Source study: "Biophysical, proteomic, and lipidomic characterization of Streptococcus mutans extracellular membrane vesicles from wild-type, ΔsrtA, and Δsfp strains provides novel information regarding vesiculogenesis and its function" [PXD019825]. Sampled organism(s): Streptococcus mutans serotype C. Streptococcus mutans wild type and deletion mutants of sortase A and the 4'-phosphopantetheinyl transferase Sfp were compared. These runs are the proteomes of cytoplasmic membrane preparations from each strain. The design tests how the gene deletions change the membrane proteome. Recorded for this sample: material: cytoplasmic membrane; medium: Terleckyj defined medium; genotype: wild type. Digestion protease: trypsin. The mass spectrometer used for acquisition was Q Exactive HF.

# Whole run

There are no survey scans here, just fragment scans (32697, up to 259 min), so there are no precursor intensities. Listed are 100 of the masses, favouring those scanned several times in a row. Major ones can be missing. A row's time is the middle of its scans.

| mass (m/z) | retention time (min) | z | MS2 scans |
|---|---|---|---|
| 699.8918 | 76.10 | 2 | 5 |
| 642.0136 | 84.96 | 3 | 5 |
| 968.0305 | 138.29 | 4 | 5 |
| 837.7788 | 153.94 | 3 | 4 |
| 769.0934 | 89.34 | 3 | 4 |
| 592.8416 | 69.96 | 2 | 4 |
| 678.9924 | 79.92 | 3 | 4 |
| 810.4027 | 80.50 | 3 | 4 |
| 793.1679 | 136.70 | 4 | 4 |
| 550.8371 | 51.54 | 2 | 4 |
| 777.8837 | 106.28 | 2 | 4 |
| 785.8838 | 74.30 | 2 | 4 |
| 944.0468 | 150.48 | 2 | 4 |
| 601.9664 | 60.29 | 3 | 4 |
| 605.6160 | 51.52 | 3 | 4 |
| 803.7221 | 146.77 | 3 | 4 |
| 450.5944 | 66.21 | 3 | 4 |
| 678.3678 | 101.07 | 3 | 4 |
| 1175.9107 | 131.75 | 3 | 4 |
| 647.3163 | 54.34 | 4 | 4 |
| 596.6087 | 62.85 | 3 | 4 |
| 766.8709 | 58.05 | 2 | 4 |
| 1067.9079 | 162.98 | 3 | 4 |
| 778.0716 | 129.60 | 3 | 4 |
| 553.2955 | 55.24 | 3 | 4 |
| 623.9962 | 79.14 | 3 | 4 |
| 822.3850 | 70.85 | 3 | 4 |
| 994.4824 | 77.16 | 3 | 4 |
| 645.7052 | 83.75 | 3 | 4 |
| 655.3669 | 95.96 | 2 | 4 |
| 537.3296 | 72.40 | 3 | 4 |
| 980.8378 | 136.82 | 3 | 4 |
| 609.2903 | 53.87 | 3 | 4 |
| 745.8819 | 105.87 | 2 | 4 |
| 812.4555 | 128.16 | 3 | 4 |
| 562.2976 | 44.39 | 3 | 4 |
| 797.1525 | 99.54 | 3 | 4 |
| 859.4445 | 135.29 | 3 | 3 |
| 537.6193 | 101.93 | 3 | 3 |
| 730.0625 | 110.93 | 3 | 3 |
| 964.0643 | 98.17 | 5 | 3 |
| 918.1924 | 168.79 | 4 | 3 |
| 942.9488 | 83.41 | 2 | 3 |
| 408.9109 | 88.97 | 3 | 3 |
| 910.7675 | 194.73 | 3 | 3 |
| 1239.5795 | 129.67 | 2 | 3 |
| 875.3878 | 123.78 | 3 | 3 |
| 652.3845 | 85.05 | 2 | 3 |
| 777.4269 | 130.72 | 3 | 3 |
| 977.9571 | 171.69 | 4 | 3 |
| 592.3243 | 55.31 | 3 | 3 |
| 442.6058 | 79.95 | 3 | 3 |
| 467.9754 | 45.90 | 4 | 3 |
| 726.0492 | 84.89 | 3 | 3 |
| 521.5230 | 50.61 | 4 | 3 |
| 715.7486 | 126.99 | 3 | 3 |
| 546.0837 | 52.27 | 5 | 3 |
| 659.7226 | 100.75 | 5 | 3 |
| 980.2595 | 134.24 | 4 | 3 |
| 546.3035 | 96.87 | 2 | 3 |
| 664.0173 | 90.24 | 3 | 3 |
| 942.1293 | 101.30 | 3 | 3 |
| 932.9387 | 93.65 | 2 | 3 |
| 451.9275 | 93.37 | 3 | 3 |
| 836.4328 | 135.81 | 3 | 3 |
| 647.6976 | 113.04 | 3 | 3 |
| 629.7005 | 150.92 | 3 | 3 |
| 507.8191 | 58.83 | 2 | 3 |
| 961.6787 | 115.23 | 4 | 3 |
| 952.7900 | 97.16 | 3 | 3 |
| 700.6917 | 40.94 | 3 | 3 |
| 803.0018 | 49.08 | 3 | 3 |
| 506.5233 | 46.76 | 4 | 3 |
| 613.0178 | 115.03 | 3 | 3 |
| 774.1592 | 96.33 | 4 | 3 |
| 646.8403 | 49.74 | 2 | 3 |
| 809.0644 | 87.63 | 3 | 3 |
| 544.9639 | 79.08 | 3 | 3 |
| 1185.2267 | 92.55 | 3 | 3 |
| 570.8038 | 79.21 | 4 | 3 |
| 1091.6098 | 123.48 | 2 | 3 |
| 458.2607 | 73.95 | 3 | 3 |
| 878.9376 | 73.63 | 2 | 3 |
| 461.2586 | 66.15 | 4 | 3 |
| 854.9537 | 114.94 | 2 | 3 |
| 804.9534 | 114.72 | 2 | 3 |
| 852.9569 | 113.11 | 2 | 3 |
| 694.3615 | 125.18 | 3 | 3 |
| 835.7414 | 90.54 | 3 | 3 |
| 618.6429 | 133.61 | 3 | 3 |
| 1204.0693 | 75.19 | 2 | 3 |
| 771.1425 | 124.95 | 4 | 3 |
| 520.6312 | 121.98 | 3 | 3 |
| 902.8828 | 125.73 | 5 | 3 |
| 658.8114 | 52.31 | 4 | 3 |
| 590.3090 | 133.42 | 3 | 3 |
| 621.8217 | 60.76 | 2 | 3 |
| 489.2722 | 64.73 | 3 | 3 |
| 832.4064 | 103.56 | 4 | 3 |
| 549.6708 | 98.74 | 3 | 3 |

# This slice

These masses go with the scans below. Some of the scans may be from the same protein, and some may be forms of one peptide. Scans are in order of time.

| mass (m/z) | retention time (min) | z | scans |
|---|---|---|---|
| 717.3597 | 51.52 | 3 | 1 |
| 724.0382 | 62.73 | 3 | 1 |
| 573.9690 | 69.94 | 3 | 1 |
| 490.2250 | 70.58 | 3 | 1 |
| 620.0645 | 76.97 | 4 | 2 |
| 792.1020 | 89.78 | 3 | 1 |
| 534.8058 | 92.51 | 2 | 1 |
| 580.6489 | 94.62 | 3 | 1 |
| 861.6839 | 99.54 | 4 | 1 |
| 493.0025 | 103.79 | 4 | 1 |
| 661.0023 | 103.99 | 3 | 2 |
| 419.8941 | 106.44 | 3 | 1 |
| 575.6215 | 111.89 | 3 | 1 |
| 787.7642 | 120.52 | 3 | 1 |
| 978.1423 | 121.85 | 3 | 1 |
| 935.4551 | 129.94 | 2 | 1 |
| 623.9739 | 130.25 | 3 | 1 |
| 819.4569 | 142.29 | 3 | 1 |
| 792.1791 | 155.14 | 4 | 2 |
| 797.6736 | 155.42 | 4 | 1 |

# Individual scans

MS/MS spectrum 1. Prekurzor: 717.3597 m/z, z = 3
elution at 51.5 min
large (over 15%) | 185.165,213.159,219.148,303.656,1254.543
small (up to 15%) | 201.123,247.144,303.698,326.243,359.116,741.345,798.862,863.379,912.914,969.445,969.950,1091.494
What each peak is:
a2	185.165
b2	213.159
b3	326.243
int EDN	359.116
y12++	741.345
y13++	798.862
y14++	863.379
y15++	912.914
y9	1091.494
Peptide: IVIVEDNIYSGREEEEQK
Posterior probability: 90%

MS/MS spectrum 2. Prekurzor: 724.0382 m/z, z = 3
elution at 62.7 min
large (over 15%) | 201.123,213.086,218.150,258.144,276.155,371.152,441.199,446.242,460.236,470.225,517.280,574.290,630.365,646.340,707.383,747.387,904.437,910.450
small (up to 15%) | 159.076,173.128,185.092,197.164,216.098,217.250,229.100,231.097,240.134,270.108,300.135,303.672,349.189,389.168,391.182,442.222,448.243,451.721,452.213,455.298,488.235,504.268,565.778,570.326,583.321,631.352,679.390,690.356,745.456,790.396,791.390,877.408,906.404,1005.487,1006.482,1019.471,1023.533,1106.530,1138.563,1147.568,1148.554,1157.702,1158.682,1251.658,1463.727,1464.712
What each peak is:
y2-H2O	258.144
y2	276.155
y3	391.182
int PDID	441.199
b8-NH3++	451.721
b8++	460.236
y4	504.268
b10-NH3++	565.778
b5	570.326
b10++	574.290
y6	646.340
a6	679.390
b6-NH3	690.356
b6	707.383
y7	747.387
y8	910.450
y9	1023.533
y10	1138.563
b10	1147.568
y13	1463.727
Peptide: KLQEAHPDIDIYTAALDEK
Posterior probability: 99%

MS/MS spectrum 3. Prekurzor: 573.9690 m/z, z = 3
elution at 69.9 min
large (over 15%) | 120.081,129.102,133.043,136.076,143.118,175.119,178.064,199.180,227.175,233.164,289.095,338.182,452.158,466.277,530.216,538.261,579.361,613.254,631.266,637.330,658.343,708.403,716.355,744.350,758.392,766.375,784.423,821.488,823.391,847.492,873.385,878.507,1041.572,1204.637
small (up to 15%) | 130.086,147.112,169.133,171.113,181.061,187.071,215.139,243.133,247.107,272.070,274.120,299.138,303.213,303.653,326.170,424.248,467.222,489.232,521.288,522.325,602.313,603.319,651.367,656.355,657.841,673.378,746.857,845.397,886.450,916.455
What each peak is:
y1-H2O	129.102
y1-NH3	130.086
imm(Y)	136.076
y1	147.112
y7++	424.248
y4	522.325
b4	530.216
b5-H2O	613.254
b5	631.266
y5	651.367
y12-NH3++	716.355
b6	744.350
a7	845.397
y7	847.492
b7	873.385
Peptide: RDEETLEPVEYLVK
Posterior probability: 90%

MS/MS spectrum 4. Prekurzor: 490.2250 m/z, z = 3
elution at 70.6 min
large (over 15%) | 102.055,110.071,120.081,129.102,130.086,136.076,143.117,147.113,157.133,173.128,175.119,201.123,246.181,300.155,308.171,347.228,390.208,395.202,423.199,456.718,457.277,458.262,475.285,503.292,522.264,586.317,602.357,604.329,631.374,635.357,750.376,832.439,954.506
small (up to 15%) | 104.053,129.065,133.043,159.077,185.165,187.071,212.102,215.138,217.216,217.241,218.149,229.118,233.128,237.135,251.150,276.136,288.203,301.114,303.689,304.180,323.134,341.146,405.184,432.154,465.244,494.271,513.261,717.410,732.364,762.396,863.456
What each peak is:
imm(M)	104.053
imm(F)	120.081
imm(C(cam))	133.043
y1	175.119
b3	301.114
y3	390.208
b4	432.154
y4	503.292
y5	602.357
y6	762.396
Peptide: QGDMFQC[Carbamidomethyl]VLSQR
Posterior probability: 99%

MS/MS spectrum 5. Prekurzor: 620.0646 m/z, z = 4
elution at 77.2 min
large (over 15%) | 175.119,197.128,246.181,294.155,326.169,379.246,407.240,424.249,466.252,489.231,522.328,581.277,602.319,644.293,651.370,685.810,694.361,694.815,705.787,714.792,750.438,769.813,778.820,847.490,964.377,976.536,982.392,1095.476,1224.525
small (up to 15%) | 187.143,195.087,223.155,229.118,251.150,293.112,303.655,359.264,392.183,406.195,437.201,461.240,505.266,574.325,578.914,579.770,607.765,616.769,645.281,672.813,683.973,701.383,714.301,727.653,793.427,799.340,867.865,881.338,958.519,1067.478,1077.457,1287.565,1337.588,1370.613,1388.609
Compared with scan 3, this peptide measures about 757.34 Da heavier. Recurring here: scan 3's y4, y5, y7 and y7++. Moved by the same mass: that scan's b4 to 1287.565 (b11 here).
What each peak is:
int GH	195.087
int PV	197.128
int HI-CO	223.155
int VE	229.118
y2	246.181
int HI	251.150
int EY	293.112
b3	294.155
int EPV	326.169
y3	359.264
a4	379.246
int VEY	392.183
int EYL	406.195
b4	407.240
y7++	424.249
int PVEY	489.231
int VEYL	505.266
y4	522.328
b10++	579.770
int PVEYL	602.319
b11++	644.293
y5	651.370
b12-H2O++	685.810
b12++	694.815
int PVEYLV	701.383
y6	750.438
y7	847.490
y8-H2O	958.519
y8	976.536
b11	1287.565
b12-H2O	1370.613
Peptide: VGHIGMYRDEETLEPVEYLVK
Posterior probability: 99%

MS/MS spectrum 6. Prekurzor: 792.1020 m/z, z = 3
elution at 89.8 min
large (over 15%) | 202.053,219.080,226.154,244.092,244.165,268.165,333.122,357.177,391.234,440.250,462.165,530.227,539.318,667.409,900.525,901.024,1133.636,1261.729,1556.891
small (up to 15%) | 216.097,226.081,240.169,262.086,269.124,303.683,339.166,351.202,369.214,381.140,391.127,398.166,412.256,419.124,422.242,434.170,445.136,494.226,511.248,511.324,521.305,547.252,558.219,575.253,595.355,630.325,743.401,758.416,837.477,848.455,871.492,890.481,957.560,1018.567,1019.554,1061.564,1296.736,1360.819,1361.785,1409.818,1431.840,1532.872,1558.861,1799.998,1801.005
What each peak is:
int NE-CO	216.097
b2	219.080
int NE-H2O	226.081
y2-H2O	226.154
int NE	244.092
y2	244.165
int M[Oxidation]N	262.086
int IPG	268.165
b3-CH4SO	269.124
b3	333.122
int NEI-H2O	339.166
int NEI	357.177
int PGIT	369.214
int M[Oxidation]NE	391.127
y3	391.234
b4-CH4SO	398.166
a4	434.170
int PGITA	440.250
b4-NH3	445.136
b4	462.165
b5-CH4SO	511.248
int PGITAV	539.318
a5	547.252
b5-NH3	558.219
b5	575.253
int PQAGLY	630.325
y17++	900.525
y17++ isotope	901.024
y9-NH3	1019.554
y10	1133.636
y11	1261.729
y13	1431.840
y14	1532.872
Peptide: AM[Oxidation]NEIPGITAVKPQAGLYIFPK
Posterior probability: 99%

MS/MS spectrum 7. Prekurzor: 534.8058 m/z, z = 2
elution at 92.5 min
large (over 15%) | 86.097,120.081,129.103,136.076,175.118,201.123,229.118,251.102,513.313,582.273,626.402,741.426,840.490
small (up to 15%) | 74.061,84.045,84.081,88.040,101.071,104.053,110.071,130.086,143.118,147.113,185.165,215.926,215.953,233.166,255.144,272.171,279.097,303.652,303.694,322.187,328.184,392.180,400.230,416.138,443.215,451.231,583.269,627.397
What each peak is:
imm(Q-NH3)	84.045
imm(L/I)	86.097
a1	88.040
imm(Q)	101.071
y1	175.118
a2	201.123
b2	229.118
y2-NH3	255.144
y2	272.171
b3	328.184
y3	400.230
b4	443.215
y4	513.313
y5	626.402
y6	741.426
y7	840.490
Peptide: DLVDLLQPR
Posterior probability: 99%

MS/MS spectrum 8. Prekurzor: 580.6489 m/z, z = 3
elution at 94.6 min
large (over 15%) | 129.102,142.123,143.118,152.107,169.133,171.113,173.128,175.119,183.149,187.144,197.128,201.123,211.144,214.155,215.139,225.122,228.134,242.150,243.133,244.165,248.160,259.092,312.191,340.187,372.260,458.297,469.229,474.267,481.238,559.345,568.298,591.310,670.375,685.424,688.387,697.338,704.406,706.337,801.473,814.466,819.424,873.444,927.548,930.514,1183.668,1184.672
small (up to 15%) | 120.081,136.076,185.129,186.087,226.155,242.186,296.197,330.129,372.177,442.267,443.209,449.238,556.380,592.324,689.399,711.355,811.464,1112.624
What each peak is:
y1-H2O	129.102
a2	215.139
b2-H2O	225.122
b2	243.133
y2	248.160
a3	312.191
b3	340.187
int LEE	372.177
y4	458.297
int PLEE	469.229
y5	559.345
int PLEEV	568.298
y6-H2O	670.375
y6	688.387
int PLEEVE	697.338
b6	711.355
y7	801.473
y8	930.514
Peptide: ELPLEEVEIETPITK
Posterior probability: 99%
Probable second peptide in the scan: LTVQIANALEEALKPK, 3+, precursor 580.01. Ions: y2 244.165, y3 372.260, b4 442.267, y5 556.380, y6 685.424, b8 811.464, y7 814.466, y8 927.548, y10 1112.624, y11 1183.668

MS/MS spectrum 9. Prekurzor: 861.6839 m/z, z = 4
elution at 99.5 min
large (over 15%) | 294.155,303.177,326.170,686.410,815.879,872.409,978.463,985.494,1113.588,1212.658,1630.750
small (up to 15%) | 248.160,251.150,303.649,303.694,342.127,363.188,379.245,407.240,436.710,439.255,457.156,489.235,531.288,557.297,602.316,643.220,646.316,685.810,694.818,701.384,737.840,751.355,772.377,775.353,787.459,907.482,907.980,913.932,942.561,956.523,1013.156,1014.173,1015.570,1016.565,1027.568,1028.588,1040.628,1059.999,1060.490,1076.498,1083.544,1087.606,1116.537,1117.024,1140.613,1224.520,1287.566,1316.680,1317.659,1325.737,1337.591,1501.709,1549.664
Against scan 5, the neutral mass is about 966.48 Da heavier. Shared peaks include scan 5's b3, b4, b11 and b12++. Moved by the same mass, divided by the ion's charge: scan 5's y2 to 1212.658 (y10 here), y3 to 1325.737 (y11 here), y7++ to 907.482 (y15++ here).
What each peak is:
int HI	251.150
b3	294.155
y2	303.177
int EPV	326.170
int PED	342.127
a4	379.245
b4	407.240
y7++	436.710
int LEPV	439.255
int PVEY	489.235
y4	531.288
y9++	557.297
int PVEYL	602.316
y5	646.316
b12-H2O++	685.810
b12++	694.818
int PVEYLV	701.384
b13++	751.355
y6	775.353
b14++	815.879
y7	872.409
y15++	907.482
y15++ isotope	907.980
b16++	913.932
b17++	978.463
y8	985.494
y25+++	1013.156
b18++	1059.999
y9	1113.588
b19++	1116.537
y10	1212.658
b11	1287.566
y11	1325.737
b13	1501.709
b14	1630.750
Peptide: VGHIGMYRDEETLEPVEYLVKLPEDIDQR
Posterior probability: 99%
Probable second peptide in the scan: EKVLALTIGNPEDDADITPLIDTK, 3+, precursor 861.12. Ions: y2 248.160, y3 363.188, y6 686.410, y7 787.459, y9 1015.570

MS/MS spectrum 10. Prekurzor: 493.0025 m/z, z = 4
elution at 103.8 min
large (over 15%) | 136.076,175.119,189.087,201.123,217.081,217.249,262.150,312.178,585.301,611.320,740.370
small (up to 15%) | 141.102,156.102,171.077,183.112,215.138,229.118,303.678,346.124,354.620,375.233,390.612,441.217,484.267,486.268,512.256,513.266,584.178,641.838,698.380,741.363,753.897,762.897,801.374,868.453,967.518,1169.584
What each peak is:
y1	175.119
int SE-CO	189.087
a2	201.123
int SE	217.081
b2	229.118
y2	312.178
int SEE	346.124
y3	441.217
y8++	484.267
y4	512.256
y10++	585.301
y5	611.320
y11++	641.838
y12++	698.380
y6	740.370
y13-H2O++	753.897
y13++	762.897
y7	868.453
y8	967.518
y10	1169.584
Peptide: DLSEELLSDVKEVAEHR
Posterior probability: 99%

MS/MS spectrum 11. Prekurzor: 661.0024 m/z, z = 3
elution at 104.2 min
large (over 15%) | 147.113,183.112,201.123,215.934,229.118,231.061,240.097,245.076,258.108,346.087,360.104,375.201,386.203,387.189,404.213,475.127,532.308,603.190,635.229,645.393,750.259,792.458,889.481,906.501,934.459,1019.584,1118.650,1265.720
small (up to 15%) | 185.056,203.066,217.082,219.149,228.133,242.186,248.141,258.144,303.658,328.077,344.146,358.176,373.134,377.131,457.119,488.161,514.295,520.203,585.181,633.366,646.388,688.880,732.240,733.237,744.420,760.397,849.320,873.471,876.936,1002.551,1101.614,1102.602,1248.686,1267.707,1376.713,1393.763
What each peak is:
y1	147.113
a2	201.123
int DD-CO	203.066
int DE-CO	217.082
int LN	228.133
b2	229.118
int DD	231.061
int EQ-H2O	240.097
int LK	242.186
int DE	245.076
int EQ	258.108
y2-H2O	258.144
b3	344.146
int DDD	346.087
int DDE	360.104
int DEQ	373.134
int QFV	375.201
y3-H2O	386.203
y3-NH3	387.189
y3	404.213
int DDDE	475.127
int DDEQ	488.161
y4-H2O	514.295
int DEQF	520.203
y4	532.308
y10++	633.366
y5	645.393
y11-NH3++	688.880
y6	792.458
y14++	876.936
y7-NH3	889.481
y7	906.501
y15++	934.459
y8-NH3	1002.551
y8	1019.584
y9-NH3	1101.614
y9	1118.650
y10-NH3	1248.686
y10	1265.720
y11	1393.763
Peptide: IDDDEQFVLNFLKQEK
Posterior probability: 99%

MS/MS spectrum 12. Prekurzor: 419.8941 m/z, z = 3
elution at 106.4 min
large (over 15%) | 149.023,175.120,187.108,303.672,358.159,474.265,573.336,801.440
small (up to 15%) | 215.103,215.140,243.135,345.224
What each peak is:
y1	175.120
a2	187.108
b2	215.103
int LE-CO	215.140
int LE	243.135
y3	345.224
int LED	358.159
y4	474.265
y5	573.336
y7	801.440
Peptide: DVLEDIVEVAR
Posterior probability: 99%

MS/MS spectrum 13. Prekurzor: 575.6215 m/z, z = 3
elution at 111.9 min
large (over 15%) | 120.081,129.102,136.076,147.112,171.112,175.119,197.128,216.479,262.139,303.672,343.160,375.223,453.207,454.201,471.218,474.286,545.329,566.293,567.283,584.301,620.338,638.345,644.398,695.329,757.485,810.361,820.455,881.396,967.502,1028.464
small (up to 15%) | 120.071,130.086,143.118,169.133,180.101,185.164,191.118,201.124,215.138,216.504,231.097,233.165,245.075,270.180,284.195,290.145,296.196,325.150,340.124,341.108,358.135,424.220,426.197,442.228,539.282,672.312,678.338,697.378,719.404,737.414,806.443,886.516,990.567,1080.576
What each peak is:
imm(F)	120.081
imm(Y)	136.076
y1	175.119
int DE	245.075
y2	290.145
b3-H2O	340.124
b3-NH3	341.108
int NDL	343.160
b3	358.135
y3	453.207
b4	471.218
y4	566.293
b5	584.301
y5	695.329
b6	697.378
y6	810.361
y7	881.396
y8	1028.464
Peptide: QNDLIIFADEIYDR
Posterior probability: 99%
Probable second peptide in the scan: VPVPTGSVTELVAVLDK, 3+, precursor 575.33. Ions: y1 147.112, b2 197.128, y2 262.139, b3 296.196, y3 375.223, y5 545.329, b7 638.345, y6 644.398, b8 737.414, y8 886.516, b10 967.502

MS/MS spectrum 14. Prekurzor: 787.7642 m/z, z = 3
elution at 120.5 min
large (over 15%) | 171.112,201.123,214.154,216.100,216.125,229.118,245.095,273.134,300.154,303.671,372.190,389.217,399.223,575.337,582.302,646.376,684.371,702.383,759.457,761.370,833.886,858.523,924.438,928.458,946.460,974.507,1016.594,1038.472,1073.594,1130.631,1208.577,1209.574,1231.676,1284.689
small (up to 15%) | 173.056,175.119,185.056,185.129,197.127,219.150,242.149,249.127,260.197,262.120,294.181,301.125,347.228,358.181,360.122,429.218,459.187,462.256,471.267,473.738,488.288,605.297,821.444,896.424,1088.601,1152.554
What each peak is:
a2	214.154
b2	242.149
y2	260.197
int AID	300.154
y3	347.228
int PM[Oxidation]L	358.181
int DPM[Oxidation]	360.122
b3-NH3	372.190
b3	389.217
int PM[Oxidation]LA	429.218
int VDPM[Oxidation]	459.187
y4	462.256
b4-NH3	471.267
b4	488.288
y5	575.337
y6	646.376
b6-H2O	684.371
b6	702.383
y7	759.457
y17-H2O++	821.444
y8	858.523
b8-H2O	928.458
b8	946.460
y10	1016.594
y12	1130.631
y13	1231.676
Peptide: QIFVVDPM[Oxidation]LATGGSAVLAIDSLK
Posterior probability: 99%

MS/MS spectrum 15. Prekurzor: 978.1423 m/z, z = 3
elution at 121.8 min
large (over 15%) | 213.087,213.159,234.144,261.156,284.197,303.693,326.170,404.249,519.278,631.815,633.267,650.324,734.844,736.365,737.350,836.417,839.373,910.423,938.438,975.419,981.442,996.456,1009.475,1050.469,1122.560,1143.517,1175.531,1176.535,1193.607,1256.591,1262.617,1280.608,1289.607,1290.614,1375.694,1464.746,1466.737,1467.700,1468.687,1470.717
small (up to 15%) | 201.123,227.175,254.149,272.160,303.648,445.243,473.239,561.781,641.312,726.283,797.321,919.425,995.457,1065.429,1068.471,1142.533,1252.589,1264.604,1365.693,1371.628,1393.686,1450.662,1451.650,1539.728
What each peak is:
int SL	201.123
int PD	213.087
b2	213.159
y2	234.144
int IAS-H2O	254.149
int IAS	272.160
int VAI	284.197
int PDL	326.170
y4	404.249
int PDLF	473.239
y5	519.278
b11++	561.781
b13-H2O++	631.815
int PDLFC[Carbamidomethyl]	633.267
y6	650.324
y13++	734.844
y7	737.350
y8	836.417
b8	839.373
b9	938.438
y9	996.456
b10	1009.475
b11	1122.560
y10	1143.517
b12	1193.607
y11	1256.591
b13-H2O	1262.617
b13	1280.608
y12	1371.628
b14-H2O	1375.694
b27++	1393.686
y13-H2O	1450.662
y13-NH3	1451.650
b15	1464.746
y13	1468.687
y14	1539.728
Peptide: LVMDGGEHVAIASLAPDLFC[Carbamidomethyl]VSMN[Deamidated]GLSK
Posterior probability: 99%

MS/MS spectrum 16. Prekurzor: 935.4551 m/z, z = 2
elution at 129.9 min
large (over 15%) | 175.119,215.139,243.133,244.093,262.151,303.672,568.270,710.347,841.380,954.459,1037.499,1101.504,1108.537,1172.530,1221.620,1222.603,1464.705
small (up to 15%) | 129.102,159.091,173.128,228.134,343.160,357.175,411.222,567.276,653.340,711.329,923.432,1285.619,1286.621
What each peak is:
y1	175.119
a2	215.139
b2	243.133
int NE	244.093
y2	262.151
int VNE	343.160
int NEI	357.175
b5-H2O	567.276
b5-NH3	568.270
y6	710.347
y7	841.380
y8	954.459
y9-CH4SO	1037.499
y9	1101.504
y10-CH4SO	1108.537
y10	1172.530
y11-CH4SO	1221.620
y11	1285.619
y11 isotope	1286.621
y13-CH4SO	1464.705
Peptide: ELVNEIAM[Oxidation]LMGYEVSR
Posterior probability: 99%

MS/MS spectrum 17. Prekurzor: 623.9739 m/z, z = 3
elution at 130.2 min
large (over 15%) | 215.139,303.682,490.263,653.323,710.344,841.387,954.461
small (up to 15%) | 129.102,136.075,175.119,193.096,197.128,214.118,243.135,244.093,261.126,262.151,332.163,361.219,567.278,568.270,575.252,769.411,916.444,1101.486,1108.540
The same neutral mass as scan 16, in a different charge state and at about the same time. Shared peaks include scan 16's b2, y1, y2, y6, y7 and y8.
What each peak is:
imm(Y)	136.075
y1	175.119
int VN	214.118
a2	215.139
b2	243.135
int NE	244.093
int M[Oxidation]L	261.126
y2	262.151
int IAM[Oxidation]	332.163
y3	361.219
y4	490.263
b5-H2O	567.278
b5-NH3	568.270
y5	653.323
y6	710.344
b7	769.411
y7	841.387
b8	916.444
y8	954.461
y10-CH4SO	1108.540
Peptide: ELVNEIAM[Oxidation]LMGYEVSR
Posterior probability: 99%

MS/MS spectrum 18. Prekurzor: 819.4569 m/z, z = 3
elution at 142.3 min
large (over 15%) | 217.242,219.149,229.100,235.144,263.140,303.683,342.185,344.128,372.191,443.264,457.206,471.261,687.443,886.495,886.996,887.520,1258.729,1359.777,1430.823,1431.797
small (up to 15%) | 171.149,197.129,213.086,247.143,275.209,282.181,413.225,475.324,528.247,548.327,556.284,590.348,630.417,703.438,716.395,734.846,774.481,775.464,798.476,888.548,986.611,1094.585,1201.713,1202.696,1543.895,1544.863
What each peak is:
a2	197.129
int DP	213.086
int FV-CO	219.149
int PM	229.100
int FV	247.143
y2	275.209
int PML	342.185
int DPM	344.128
b3	372.191
a4	443.264
b4	471.261
y4	475.324
y5	590.348
y6	703.438
y7	774.481
y18++	886.495
y18++ isotope	886.996
y9	986.611
y12	1201.713
y13	1258.729
y14	1359.777
y15	1430.823
y16	1543.895
Peptide: [Gln->pyro-Glu]-QIFVVDPMLATGGSAVLAIDSLKK
Posterior probability: 99%

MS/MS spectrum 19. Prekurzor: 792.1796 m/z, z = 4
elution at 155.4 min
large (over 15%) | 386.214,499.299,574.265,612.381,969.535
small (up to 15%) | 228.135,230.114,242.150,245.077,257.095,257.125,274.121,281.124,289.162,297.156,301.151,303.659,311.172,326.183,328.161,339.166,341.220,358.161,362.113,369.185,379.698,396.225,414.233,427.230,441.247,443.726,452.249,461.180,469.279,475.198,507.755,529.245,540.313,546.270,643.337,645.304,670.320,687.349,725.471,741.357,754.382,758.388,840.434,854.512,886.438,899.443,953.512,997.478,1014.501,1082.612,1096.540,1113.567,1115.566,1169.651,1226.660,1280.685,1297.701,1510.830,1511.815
What each peak is:
int QV	228.135
int QT	230.114
int IQ	242.150
int DE	245.077
int QQ	257.125
b2	274.121
y3	289.162
int SNV	301.151
int AQQ	328.161
int QVI	341.220
int IDE	358.161
int C[Carbamidomethyl]SN	362.113
y4-NH3	369.185
y4	386.214
int SNVL	414.233
int AQQV	427.230
int LAQQ	441.247
int C[Carbamidomethyl]SNV	461.180
int QQVI	469.279
b4	475.198
y5	499.299
a5	546.270
b5	574.265
y6	612.381
b6-NH3	670.320
b6	687.349
y7	725.471
b7-NH3	741.357
b7	758.388
y8	854.512
b8	886.438
y9	969.535
b9-NH3	997.478
b9	1014.501
y10	1082.612
b10-NH3	1096.540
b10	1113.567
y11	1169.651
b11	1226.660
y12-NH3	1280.685
y12	1297.701
y15	1510.830
Peptide: LC[Carbamidomethyl]SNVLAQQVIQTSLGGVQSIDELLLPGGR
Posterior probability: 99%

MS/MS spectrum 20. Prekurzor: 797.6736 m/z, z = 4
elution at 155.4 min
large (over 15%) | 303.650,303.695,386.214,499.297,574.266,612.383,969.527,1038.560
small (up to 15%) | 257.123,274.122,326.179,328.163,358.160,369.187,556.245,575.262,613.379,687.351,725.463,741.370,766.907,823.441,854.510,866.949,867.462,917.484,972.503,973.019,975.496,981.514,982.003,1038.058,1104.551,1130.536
What each peak is:
int QQ	257.123
b2	274.122
int AQQ	328.163
y4-NH3	369.187
y4	386.214
y5	499.297
b5-H2O	556.245
b5	574.266
y6	612.383
b6	687.351
y7	725.463
b7-NH3	741.370
y15++	766.907
y16++	823.441
y8	854.510
y17++	866.949
y18++	917.484
y19-H2O++	972.503
y19++	981.514
y20++	1038.058
y20++ isotope	1038.560
Peptide: LC[Carbamidomethyl]SNVLAQQVIQTSLGGVQSIDELLLPGGR, carrying a sodium ion in place of a proton (+21.982 Da) at an undetermined site
Posterior probability: 40%

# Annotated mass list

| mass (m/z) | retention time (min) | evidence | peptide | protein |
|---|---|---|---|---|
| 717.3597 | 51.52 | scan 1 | IVIVEDNIYSGREEEEQK | trpE |
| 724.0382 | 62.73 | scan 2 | KLQEAHPDIDIYTAALDEK | upp |
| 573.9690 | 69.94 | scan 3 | RDEETLEPVEYLVK | upp |
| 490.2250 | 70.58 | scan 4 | QGDMFQC[Carbamidomethyl]VLSQR | trpE |
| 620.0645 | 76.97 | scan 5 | VGHIGMYRDEETLEPVEYLVK | upp |
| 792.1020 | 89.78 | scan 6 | AM[Oxidation]NEIPGITAVKPQAGLYIFPK | yfbQ |
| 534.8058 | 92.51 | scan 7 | DLVDLLQPR | queF |
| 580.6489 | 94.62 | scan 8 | ELPLEEVEIETPITK | upp |
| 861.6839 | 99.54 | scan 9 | VGHIGMYRDEETLEPVEYLVKLPEDIDQR | upp |
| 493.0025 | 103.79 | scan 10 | DLSEELLSDVKEVAEHR | trpE |
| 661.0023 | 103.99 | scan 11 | IDDDEQFVLNFLKQEK | yfbQ |
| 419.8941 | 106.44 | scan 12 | DVLEDIVEVAR | yfbQ |
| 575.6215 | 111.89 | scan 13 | QNDLIIFADEIYDR | yfbQ |
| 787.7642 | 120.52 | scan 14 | QIFVVDPM[Oxidation]LATGGSAVLAIDSLK | upp |
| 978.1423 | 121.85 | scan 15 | LVMDGGEHVAIASLAPDLFC[Carbamidomethyl]VSMN[Deamidated]GLSK | yfbQ |
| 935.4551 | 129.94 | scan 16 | ELVNEIAM[Oxidation]LMGYEVSR | upp |
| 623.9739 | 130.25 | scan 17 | ELVNEIAM[Oxidation]LMGYEVSR | upp |
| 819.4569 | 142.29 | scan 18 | [Gln->pyro-Glu]-QIFVVDPMLATGGSAVLAIDSLKK | upp |
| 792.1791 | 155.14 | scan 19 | LC[Carbamidomethyl]SNVLAQQVIQTSLGGVQSIDELLLPGGR | yfbQ |
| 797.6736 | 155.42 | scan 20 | LC[Carbamidomethyl]SNVLAQQVIQTSLGGVQSIDELLLPGGR and a sodium ion in place of a proton (+21.982 Da), position not fixed by the fragments (only a guess) | yfbQ, if the peptide is right |

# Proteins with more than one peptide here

- Scans 1, 4 and 10: 3 peptides of Anthranilate synthase component 1 (trpE, A0AAX1K1B5). These scans cover residues 138-155, 205-216 and 287-303 of its 453 residues.
- Scans 2, 3, 5, 8, 9, 14, 16, 17 and 18: 8 peptides of Uracil phosphoribosyltransferase (upp, Q8DST6). These scans cover residues 31-61, 97-149 and 169-187 of its 209 residues.
- Scans 6, 11, 12, 13, 15 and 19: 6 peptides of alanine transaminase (yfbQ, Q8DSG1). These scans cover residues 189-241, 277-306, 317-338 and 346-361 of its 405 residues. Scan 20 may belong here too.